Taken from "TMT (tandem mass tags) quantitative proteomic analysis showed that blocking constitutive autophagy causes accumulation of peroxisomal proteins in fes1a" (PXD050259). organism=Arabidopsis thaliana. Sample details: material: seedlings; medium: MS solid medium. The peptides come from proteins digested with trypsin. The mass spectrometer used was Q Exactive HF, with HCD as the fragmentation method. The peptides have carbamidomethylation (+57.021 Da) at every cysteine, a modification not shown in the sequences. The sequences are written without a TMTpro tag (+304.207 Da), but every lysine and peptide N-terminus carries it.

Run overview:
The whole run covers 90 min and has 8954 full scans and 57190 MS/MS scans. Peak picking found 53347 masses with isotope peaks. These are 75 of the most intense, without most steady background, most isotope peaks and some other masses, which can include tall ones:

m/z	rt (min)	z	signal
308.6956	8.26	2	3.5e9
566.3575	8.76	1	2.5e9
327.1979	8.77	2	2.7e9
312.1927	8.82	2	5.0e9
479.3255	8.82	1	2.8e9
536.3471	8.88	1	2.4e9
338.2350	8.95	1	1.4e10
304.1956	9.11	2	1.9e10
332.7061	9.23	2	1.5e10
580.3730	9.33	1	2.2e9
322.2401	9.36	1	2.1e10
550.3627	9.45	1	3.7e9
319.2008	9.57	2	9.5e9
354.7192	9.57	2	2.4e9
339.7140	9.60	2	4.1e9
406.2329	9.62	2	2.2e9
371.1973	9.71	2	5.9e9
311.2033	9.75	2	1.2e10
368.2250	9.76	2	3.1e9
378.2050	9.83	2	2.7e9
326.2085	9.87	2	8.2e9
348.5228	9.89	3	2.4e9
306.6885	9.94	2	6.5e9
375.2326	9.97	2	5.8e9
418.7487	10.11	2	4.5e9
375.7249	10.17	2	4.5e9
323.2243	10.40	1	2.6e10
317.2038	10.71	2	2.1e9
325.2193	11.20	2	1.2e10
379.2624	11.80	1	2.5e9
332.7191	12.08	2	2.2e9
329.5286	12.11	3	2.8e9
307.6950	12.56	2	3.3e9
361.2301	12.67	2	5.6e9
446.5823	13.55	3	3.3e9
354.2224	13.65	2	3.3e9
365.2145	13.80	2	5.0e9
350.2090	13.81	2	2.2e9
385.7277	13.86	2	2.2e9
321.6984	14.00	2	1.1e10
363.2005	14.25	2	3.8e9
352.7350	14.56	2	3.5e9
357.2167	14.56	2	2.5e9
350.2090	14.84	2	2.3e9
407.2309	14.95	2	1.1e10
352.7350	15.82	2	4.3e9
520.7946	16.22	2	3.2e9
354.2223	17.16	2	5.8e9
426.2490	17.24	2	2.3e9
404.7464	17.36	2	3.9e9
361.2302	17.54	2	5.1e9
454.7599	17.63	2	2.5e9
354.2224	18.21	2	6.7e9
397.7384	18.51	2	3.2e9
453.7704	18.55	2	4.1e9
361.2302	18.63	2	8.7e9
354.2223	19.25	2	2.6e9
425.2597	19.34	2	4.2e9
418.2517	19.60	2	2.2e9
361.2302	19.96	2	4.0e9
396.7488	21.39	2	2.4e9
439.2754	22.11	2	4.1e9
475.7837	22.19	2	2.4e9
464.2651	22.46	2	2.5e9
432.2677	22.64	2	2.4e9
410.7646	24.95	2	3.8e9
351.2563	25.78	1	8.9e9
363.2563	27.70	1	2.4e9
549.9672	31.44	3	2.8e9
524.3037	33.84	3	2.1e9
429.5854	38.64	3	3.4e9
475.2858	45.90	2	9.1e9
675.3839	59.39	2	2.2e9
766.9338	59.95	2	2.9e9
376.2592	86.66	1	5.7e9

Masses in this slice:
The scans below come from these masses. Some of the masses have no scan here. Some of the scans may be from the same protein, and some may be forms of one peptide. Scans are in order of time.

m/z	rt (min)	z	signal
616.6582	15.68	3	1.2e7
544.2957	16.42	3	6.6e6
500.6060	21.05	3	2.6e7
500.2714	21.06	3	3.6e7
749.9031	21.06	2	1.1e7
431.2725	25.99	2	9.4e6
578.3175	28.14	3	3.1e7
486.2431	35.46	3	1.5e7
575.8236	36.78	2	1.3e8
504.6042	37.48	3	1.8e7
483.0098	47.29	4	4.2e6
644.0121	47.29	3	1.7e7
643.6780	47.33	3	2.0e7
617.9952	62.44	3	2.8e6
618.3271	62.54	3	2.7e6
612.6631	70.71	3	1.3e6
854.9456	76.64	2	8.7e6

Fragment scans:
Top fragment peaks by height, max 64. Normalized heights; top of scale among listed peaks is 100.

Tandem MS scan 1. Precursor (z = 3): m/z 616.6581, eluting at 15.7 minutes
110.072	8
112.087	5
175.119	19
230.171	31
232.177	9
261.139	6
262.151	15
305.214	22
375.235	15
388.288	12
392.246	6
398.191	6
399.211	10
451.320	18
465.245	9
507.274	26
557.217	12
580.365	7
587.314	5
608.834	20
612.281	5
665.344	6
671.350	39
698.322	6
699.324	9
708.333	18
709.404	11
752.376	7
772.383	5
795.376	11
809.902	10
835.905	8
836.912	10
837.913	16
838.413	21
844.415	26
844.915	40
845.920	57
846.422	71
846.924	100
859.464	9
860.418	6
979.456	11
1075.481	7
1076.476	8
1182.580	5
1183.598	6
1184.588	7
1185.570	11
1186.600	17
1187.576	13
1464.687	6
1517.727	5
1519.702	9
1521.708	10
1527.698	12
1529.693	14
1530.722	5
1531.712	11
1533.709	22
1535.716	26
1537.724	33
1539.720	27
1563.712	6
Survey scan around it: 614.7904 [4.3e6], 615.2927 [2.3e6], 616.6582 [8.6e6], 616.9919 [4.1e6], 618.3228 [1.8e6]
Fragment matches:
* 112.087 = immonium R-NH3
* 305.214 = intact tag
* 392.246 = b1
* 451.320 = y1
* 507.274 = b2
* 580.365 = y2
* 665.344 = b4
* 671.350 = y10^2
* 699.324 = b11^2
* 709.404 = y3
* 752.376 = b5
First choice: SN[Deamidated]GTSSSGREEK
Confidence: high, 90%

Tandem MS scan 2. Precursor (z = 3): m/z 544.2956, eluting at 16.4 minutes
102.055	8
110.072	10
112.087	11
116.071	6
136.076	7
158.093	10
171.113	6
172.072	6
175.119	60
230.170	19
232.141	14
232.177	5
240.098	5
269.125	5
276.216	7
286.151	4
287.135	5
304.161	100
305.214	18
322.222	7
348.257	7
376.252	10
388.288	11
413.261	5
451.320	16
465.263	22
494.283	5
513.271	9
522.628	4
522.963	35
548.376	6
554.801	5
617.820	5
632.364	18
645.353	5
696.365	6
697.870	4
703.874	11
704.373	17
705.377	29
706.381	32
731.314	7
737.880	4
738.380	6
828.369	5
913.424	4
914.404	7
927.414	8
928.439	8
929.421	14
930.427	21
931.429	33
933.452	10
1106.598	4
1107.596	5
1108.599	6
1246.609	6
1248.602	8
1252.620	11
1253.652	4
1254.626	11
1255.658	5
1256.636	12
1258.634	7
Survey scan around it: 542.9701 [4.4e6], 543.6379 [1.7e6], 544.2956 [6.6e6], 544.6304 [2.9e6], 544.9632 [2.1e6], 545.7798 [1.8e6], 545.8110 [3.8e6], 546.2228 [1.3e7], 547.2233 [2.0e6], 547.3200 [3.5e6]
Fragment matches:
* 102.055 = immonium E
* 112.087 = immonium R-NH3
* 158.093 = y1-NH3
* 175.119 = y1
* 286.151 = y2-H2O
* 287.135 = y2-NH3
* 304.161 = y2
* 305.214 = intact tag
* 348.257 = a1
* 376.252 = b1
* 522.963 = precursor-CH4SO^3
* 554.801 = y7^2
* 645.353 = b4-CH4SO
* 1108.599 = y7
First choice: AM[Oxidation]GEAKDER
Confidence: low, 60%

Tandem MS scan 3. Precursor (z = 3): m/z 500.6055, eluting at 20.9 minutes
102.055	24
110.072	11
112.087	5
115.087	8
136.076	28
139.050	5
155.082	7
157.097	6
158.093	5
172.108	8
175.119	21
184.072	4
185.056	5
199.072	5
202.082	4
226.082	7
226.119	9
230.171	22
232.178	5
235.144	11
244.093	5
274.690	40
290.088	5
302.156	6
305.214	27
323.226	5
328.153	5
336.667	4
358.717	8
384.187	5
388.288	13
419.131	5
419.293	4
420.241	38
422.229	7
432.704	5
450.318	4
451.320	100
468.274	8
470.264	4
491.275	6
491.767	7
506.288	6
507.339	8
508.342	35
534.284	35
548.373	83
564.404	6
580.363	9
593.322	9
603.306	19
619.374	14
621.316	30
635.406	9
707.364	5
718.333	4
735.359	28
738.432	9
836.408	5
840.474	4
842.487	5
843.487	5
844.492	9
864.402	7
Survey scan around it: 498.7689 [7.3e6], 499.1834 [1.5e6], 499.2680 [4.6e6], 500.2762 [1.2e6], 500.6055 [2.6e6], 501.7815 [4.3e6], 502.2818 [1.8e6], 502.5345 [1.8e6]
Fragment matches:
* 102.055 = immonium E
* 184.072 = internal-NS-H2O
* 202.082 = internal-NS
* 226.082 = internal-NE-H2O
* 244.093 = internal-NE
* 274.690 = y2^2
* 305.214 = intact tag
* 420.241 = b1
* 451.320 = y1
* 506.288 = a2
* 534.284 = b2
* 548.373 = y2
* 593.322 = a3
* 603.306 = b3-H2O
* 621.316 = b3
* 635.406 = y3
* 707.364 = a4
* 718.333 = b4-NH3
* 735.359 = b4
* 836.408 = a5
* 864.402 = b5
First choice: DNSNESPK via the M+1 peak
Confidence: very high, 99%

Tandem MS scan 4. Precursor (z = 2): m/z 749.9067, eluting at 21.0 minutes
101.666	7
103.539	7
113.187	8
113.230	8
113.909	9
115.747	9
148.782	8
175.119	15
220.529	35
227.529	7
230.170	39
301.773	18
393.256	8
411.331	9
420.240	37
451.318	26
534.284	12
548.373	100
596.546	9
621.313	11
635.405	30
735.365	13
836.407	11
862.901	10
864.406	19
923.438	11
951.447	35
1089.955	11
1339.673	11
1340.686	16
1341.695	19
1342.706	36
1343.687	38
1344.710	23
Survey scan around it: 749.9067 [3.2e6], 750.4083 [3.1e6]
Fragment matches:
* 420.240 = b1
* 451.318 = y1
* 534.284 = b2
* 548.373 = y2
* 621.313 = b3
* 635.405 = y3
* 735.365 = b4
* 836.407 = a5
* 864.406 = b5
* 923.438 = a6
* 951.447 = b6
First choice: DNSNESPK
Confidence: very high, 99%

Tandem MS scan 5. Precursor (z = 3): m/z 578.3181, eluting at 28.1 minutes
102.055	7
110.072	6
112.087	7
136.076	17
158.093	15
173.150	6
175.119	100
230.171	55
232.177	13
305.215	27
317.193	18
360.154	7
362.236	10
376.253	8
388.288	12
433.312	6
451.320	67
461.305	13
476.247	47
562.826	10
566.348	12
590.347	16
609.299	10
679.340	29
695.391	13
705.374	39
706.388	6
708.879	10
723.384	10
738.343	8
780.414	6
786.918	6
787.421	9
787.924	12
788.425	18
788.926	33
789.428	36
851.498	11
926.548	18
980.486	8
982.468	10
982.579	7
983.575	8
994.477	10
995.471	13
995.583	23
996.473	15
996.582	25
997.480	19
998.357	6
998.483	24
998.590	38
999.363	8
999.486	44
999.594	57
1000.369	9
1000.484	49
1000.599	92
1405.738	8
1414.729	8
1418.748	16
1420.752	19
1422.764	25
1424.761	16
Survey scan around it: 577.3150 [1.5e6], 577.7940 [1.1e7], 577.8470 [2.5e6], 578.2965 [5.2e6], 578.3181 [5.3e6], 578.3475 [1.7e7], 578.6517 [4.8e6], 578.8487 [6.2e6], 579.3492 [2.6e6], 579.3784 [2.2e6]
Fragment matches:
* 102.055 = immonium E
* 112.087 = immonium R-NH3
* 136.076 = immonium Y
* 158.093 = y1-NH3
* 175.119 = y1
* 305.215 = intact tag
* 317.193 = y3
* 562.826 = b4^2
* 609.299 = y5
* 708.879 = b6^2
* 738.343 = y6
First choice: EKEEYEAAR
Confidence: high, 95%

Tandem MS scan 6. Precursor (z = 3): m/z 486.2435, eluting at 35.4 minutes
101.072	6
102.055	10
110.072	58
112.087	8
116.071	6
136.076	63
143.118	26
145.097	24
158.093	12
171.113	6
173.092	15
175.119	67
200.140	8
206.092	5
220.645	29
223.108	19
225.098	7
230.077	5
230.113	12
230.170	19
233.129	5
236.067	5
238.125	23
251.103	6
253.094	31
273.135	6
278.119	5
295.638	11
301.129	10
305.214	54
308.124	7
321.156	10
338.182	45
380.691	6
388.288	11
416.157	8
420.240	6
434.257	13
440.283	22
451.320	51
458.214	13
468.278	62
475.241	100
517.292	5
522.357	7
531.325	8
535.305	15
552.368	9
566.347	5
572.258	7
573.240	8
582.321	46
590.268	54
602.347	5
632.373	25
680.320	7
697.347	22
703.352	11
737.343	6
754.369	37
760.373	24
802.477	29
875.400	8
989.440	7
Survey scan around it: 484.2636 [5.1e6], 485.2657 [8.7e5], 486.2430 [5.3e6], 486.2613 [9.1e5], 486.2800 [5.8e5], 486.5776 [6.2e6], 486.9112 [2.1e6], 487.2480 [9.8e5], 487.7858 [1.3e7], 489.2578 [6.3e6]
Fragment matches:
* 110.072 = immonium H
* 112.087 = immonium R-NH3
* 136.076 = immonium Y
* 143.118 = internal-GL-CO
* 158.093 = y1-NH3
* 171.113 = internal-GL
* 175.119 = y1
* 225.098 = internal-DH-CO
* 230.077 = internal-ND
* 238.125 = y3^2
* 253.094 = internal-DH
* 273.135 = internal-HY-CO
* 295.638 = y4^2
* 301.129 = internal-HY
* 305.214 = intact tag
* 321.156 = y2-NH3
* 338.182 = y2
* 380.691 = y6^2
* 416.157 = internal-DHY
* 440.283 = a1
* 458.214 = y3-NH3
* 468.278 = b1
* 475.241 = y3
* 572.258 = y4-H2O
* 573.240 = y4-NH3
* 582.321 = b2
* 590.268 = y4
* 680.320 = b3-NH3
* 697.347 = b3
* 703.352 = y5
* 737.343 = b4-NH3
* 754.369 = b4
* 760.373 = y6
* 875.400 = y7
* 989.440 = y8
First choice: YNDGLDHYR
Confidence: very high, 99%

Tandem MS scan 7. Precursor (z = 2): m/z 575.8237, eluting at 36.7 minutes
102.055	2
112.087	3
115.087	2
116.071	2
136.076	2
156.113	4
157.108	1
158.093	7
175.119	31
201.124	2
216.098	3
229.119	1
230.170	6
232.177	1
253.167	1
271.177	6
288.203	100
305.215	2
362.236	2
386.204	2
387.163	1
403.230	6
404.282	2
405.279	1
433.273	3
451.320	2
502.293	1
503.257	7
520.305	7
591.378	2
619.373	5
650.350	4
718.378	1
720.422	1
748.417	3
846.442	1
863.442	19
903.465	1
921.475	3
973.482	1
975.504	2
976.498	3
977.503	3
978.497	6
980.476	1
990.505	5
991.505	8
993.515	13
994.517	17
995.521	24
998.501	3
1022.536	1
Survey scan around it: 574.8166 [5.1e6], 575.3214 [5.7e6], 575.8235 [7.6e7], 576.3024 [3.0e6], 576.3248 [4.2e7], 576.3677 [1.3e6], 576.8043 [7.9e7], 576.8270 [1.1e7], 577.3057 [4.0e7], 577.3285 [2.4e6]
Fragment matches:
* 102.055 = immonium E
* 112.087 = immonium R-NH3
* 157.108 = y1-H2O
* 158.093 = y1-NH3
* 175.119 = y1
* 201.124 = internal-VE-CO
* 229.119 = internal-VE
* 271.177 = y2-NH3
* 288.203 = y2
* 305.215 = intact tag
* 362.236 = b1
* 386.204 = y3-NH3
* 403.230 = y3
* 405.279 = a2
* 433.273 = b2
* 502.293 = b3-H2O
* 520.305 = b3
* 591.378 = a4
* 619.373 = b4
* 718.378 = y6
* 720.422 = a5
* 748.417 = b5
* 863.442 = b6
First choice: GASVEDLR
Confidence: very high, 99%

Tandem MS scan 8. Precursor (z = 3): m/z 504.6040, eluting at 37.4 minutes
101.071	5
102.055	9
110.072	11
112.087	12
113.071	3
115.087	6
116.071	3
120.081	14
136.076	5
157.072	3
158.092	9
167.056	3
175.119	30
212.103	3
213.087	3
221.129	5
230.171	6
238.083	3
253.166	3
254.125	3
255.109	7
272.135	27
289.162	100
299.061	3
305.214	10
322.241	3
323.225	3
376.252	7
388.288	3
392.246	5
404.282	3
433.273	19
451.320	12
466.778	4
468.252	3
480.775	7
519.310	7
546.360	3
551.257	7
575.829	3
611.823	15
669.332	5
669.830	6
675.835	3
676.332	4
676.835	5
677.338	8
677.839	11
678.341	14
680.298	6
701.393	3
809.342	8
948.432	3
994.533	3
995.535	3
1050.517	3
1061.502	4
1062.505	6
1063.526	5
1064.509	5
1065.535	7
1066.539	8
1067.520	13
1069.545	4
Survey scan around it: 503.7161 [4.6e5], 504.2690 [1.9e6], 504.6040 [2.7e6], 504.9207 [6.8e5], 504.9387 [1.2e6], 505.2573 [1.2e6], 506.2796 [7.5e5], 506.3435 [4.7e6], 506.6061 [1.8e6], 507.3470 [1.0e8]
Fragment matches:
* 101.071 = immonium Q
* 102.055 = immonium E
* 112.087 = immonium R-NH3
* 120.081 = immonium F
* 158.092 = y1-NH3
* 175.119 = y1
* 272.135 = y2-NH3
* 289.162 = y2
* 305.214 = intact tag
* 433.273 = b1
* 480.775 = b5^2
* 546.360 = b2
* 551.257 = y4
* 611.823 = b7^2
* 680.298 = y5
* 809.342 = y6
* 1061.502 = y8-NH3
* 1062.505 = y8-NH3 M+1
First choice: QLREEFDNR via the M+1 peak
Confidence: very high, 99%

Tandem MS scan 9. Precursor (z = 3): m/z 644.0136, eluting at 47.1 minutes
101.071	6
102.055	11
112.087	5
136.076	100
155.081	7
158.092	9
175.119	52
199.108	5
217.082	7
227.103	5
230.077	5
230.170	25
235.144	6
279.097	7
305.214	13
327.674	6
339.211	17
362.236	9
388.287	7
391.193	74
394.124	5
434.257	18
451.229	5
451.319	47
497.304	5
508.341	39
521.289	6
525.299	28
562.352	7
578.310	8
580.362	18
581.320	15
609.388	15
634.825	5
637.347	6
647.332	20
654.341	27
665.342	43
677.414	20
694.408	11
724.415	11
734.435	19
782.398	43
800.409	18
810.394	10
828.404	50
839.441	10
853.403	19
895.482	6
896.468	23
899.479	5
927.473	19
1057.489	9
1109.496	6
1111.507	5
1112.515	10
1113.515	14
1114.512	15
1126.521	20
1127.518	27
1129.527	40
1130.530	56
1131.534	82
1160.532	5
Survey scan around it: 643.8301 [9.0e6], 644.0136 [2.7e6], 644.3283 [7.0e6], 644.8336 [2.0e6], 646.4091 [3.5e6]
Fragment matches:
* 101.071 = immonium Q
* 102.055 = immonium E
* 136.076 = immonium Y
* 305.214 = intact tag
* 339.211 = y3^2
* 362.236 = b1
* 451.319 = y1
* 497.304 = a2
* 525.299 = b2
* 562.352 = y2-H2O
* 580.362 = y2
* 654.341 = b3
* 677.414 = y3
* 734.435 = y4
* 782.398 = b4
* 895.482 = b5
First choice: GYEQLNDAGPEK via the M+1 peak
Confidence: very high, 98%

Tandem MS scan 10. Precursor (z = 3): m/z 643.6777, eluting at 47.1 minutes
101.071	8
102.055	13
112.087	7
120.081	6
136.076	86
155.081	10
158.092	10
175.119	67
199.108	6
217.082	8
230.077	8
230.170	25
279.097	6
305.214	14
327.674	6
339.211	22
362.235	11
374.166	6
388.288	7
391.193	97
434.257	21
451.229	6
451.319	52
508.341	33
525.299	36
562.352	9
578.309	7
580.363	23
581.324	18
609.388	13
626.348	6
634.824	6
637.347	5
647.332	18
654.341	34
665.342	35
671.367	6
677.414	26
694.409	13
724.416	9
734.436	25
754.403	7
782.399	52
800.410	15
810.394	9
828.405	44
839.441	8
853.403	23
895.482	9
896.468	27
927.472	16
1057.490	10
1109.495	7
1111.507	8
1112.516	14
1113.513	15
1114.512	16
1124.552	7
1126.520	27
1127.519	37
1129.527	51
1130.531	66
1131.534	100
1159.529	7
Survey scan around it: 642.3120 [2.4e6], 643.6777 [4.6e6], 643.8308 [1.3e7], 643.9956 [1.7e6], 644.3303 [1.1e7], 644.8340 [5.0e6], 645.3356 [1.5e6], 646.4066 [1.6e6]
Fragment matches:
* 101.071 = immonium Q
* 102.055 = immonium E
* 136.076 = immonium Y
* 305.214 = intact tag
* 339.211 = y3^2
* 362.235 = b1
* 451.319 = y1
* 525.299 = b2
* 562.352 = y2-H2O
* 580.363 = y2
* 626.348 = a3
* 654.341 = b3
* 677.414 = y3
* 734.436 = y4
* 754.403 = a4
* 782.399 = b4
* 895.482 = b5
* 1124.552 = b7
First choice: GYEQLNDAGPEK
Confidence: very high, 99%
Looks chimeric with: SEGSYVYDDTGK (3+, m/z 643.66): y2 508.341, b3 578.309, y3 609.388, b4 665.342, y4 724.416, b5 828.405, y5 839.441, b6 927.472

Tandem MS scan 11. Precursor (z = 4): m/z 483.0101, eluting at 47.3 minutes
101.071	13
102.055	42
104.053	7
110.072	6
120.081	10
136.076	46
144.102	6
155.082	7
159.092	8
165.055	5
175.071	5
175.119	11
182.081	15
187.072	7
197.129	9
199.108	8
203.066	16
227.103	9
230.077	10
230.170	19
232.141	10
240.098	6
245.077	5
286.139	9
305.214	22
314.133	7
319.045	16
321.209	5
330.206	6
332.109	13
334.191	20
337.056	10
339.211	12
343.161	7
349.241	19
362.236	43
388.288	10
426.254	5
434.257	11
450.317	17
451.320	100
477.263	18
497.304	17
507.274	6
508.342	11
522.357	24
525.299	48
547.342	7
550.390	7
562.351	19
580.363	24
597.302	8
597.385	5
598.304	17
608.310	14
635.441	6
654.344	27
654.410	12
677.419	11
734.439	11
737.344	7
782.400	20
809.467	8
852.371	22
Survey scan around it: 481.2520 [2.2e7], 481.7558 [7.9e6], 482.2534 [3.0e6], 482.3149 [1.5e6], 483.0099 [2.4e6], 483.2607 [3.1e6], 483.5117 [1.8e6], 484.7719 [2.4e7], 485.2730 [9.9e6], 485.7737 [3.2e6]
The same neutral mass as scan 10, in a different charge state and at about the same time. Recurring here: scan 10's b2, b3, b4, y1, y2, y3, y3^2 and y4.
Fragment matches:
* 101.071 = immonium Q
* 102.055 = immonium E
* 136.076 = immonium Y
* 155.082 = internal-GP
* 187.072 = internal-DA
* 199.108 = internal-PE-CO
* 227.103 = internal-PE
* 230.077 = internal-ND
* 305.214 = intact tag
* 330.206 = y3-H2O^2
* 339.211 = y3^2
* 343.161 = internal-LND
* 362.236 = b1
* 451.320 = y1
* 497.304 = a2
* 525.299 = b2
* 562.351 = y2-H2O
* 580.363 = y2
* 654.344 = b3
* 677.419 = y3
* 734.439 = y4
* 782.400 = b4
First choice: GYEQLNDAGPEK
Confidence: very high, 99%

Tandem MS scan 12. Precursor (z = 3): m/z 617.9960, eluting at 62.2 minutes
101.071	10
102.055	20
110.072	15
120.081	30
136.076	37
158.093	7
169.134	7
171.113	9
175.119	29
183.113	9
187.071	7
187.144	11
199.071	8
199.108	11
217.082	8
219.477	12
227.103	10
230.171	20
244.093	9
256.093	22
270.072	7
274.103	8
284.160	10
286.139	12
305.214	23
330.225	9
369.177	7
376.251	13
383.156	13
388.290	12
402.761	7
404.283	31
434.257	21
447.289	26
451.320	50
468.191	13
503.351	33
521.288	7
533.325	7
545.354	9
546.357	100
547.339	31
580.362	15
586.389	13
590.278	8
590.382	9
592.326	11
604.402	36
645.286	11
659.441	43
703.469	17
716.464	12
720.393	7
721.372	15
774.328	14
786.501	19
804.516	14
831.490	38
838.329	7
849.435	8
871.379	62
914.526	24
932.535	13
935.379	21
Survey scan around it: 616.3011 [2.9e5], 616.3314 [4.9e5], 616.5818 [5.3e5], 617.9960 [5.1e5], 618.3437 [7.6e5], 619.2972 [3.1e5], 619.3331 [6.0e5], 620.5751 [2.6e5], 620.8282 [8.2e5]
Fragment matches:
* 102.055 = immonium E
* 158.093 = y1-NH3
* 175.119 = y1
* 305.214 = intact tag
* 404.283 = b1
* 468.191 = y7^2
* 503.351 = b2
* 586.389 = b3-H2O
* 604.402 = b3
* 645.286 = y5-CH4SO
* 703.469 = b4
* 774.328 = y6-CH4SO
* 786.501 = b5-H2O
* 804.516 = b5
* 838.329 = y6
* 871.379 = y7-CH4SO
* 935.379 = y7
First choice: VVTVTLPEEEM[Oxidation]ER
Confidence: very high, 99%

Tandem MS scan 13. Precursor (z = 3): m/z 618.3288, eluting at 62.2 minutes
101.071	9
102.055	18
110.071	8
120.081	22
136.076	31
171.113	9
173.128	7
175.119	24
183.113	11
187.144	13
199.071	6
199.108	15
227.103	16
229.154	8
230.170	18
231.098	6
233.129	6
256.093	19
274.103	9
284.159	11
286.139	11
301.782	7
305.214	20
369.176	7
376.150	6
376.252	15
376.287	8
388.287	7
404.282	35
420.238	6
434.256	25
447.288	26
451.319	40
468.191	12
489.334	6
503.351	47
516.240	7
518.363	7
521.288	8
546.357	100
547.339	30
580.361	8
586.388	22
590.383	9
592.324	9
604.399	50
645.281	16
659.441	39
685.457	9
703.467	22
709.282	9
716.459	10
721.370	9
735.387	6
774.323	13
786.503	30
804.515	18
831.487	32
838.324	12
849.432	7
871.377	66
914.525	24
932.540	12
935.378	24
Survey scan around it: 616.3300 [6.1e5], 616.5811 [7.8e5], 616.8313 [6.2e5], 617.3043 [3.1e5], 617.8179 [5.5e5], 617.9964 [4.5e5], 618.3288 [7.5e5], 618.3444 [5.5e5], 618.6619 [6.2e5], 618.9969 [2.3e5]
Fragment matches:
* 102.055 = immonium E
* 175.119 = y1
* 305.214 = intact tag
* 376.287 = a1
* 404.282 = b1
* 468.191 = y7^2
* 503.351 = b2
* 516.240 = y4-CH4SO
* 586.388 = b3-H2O
* 604.399 = b3
* 645.281 = y5-CH4SO
* 685.457 = b4-H2O
* 703.467 = b4
* 709.282 = y5
* 774.323 = y6-CH4SO
* 786.503 = b5-H2O
* 804.515 = b5
* 838.324 = y6
* 871.377 = y7-CH4SO
* 935.378 = y7
First choice: VVTVTLPEEEM[Oxidation]ER via the M+1 peak
Confidence: very high, 99%

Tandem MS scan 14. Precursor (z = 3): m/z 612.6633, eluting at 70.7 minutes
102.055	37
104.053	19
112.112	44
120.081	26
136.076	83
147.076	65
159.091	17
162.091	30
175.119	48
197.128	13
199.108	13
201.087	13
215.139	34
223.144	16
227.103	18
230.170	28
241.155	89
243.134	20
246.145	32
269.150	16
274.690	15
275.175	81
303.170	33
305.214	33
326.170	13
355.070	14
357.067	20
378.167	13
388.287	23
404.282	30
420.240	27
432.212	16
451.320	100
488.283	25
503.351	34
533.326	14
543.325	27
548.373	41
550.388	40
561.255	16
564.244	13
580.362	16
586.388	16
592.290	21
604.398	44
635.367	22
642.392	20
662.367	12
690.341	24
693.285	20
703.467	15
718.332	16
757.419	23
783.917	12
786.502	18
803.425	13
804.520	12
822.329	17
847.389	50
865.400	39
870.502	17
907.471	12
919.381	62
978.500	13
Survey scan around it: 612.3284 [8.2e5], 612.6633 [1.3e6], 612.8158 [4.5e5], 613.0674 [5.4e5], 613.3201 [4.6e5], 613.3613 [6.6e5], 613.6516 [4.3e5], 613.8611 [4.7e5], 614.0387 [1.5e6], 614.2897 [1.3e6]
Compared with scan 12, this peptide measures about 16.00 Da lighter. The peaks in common include scan 12's b1, b2, b3, b4, b5 and y1. Moved by the same mass: that scan's y6 to 822.329, y7 to 919.381.
Fragment matches:
* 102.055 = immonium E
* 104.053 = immonium M
* 175.119 = y1
* 305.214 = intact tag
* 404.282 = b1
* 503.351 = b2
* 564.244 = y4
* 586.388 = b3-H2O
* 604.398 = b3
* 693.285 = y5
* 703.467 = b4
* 786.502 = b5-H2O
* 804.520 = b5
* 822.329 = y6
* 919.381 = y7
First choice: VVTVTLPEEEMER
Confidence: very high, 99%

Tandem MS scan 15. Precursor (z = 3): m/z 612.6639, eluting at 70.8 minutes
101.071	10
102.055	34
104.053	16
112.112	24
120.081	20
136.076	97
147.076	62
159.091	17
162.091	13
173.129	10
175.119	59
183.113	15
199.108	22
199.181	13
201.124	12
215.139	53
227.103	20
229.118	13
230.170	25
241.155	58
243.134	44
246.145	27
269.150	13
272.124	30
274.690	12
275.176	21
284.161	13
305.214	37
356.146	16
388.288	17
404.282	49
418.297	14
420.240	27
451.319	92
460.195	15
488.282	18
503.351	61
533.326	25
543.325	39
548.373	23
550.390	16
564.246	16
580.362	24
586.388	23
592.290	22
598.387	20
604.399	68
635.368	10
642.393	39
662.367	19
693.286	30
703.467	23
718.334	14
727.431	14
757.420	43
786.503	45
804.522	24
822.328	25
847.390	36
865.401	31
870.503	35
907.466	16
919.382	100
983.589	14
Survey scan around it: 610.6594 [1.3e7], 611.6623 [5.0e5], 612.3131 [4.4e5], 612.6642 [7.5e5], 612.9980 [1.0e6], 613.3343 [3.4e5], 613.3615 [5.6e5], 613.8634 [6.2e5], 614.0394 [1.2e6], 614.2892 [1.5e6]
Same precursor as scan 14 and at about the same time. The peaks in common include scan 14's b3, b4, b5, y1, y4, y5, y6 and y7.
Fragment matches:
* 102.055 = immonium E
* 104.053 = immonium M
* 175.119 = y1
* 305.214 = intact tag
* 356.146 = internal-PEE
* 404.282 = b1
* 460.195 = y7^2
* 503.351 = b2
* 564.246 = y4
* 586.388 = b3-H2O
* 604.399 = b3
* 693.286 = y5
* 703.467 = b4
* 786.503 = b5-H2O
* 804.522 = b5
* 822.328 = y6
* 919.382 = y7
First choice: VVTVTLPEEEMER
Confidence: very high, 99%

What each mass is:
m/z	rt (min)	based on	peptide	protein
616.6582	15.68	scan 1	SN[Deamidated]GTSSSGREEK	GWD1
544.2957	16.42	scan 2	AM[Oxidation]GEAKDER (uncertain)	CER26, if the peptide is right
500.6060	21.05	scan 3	DNSNESPK via the M+1 peak	GWD1
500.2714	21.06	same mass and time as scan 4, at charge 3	DNSNESPK	GWD1
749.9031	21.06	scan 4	DNSNESPK	GWD1
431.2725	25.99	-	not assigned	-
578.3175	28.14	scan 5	EKEEYEAAR	GWD1
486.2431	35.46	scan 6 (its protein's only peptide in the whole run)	YNDGLDHYR	APS2 (rests on one peptide)
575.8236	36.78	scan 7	GASVEDLR	GWD1
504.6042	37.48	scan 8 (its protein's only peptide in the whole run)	QLREEFDNR via the M+1 peak	APS2 (rests on one peptide)
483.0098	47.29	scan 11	GYEQLNDAGPEK	GWD1
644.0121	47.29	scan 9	GYEQLNDAGPEK via the M+1 peak	GWD1
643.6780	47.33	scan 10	GYEQLNDAGPEK	GWD1
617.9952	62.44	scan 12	VVTVTLPEEEM[Oxidation]ER	CER26
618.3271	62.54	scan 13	VVTVTLPEEEM[Oxidation]ER via the M+1 peak	CER26
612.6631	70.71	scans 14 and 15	VVTVTLPEEEMER	CER26
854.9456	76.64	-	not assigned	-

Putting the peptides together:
- Scans 1, 3, 4, 5, 7, 9, 10 and 11: 5 peptides of Alpha-glucan water dikinase 1, chloroplastic (GWD1, Q9SAC6). These scans cover residues 237-245, 255-262, 269-288 and 809-820 of its 1399 residues.
- Scans 6 and 8: 2 peptides of ATP sulfurylase 2 (APS2, Q43870). These scans cover residues 231-239 and 244-252 of its 476 residues.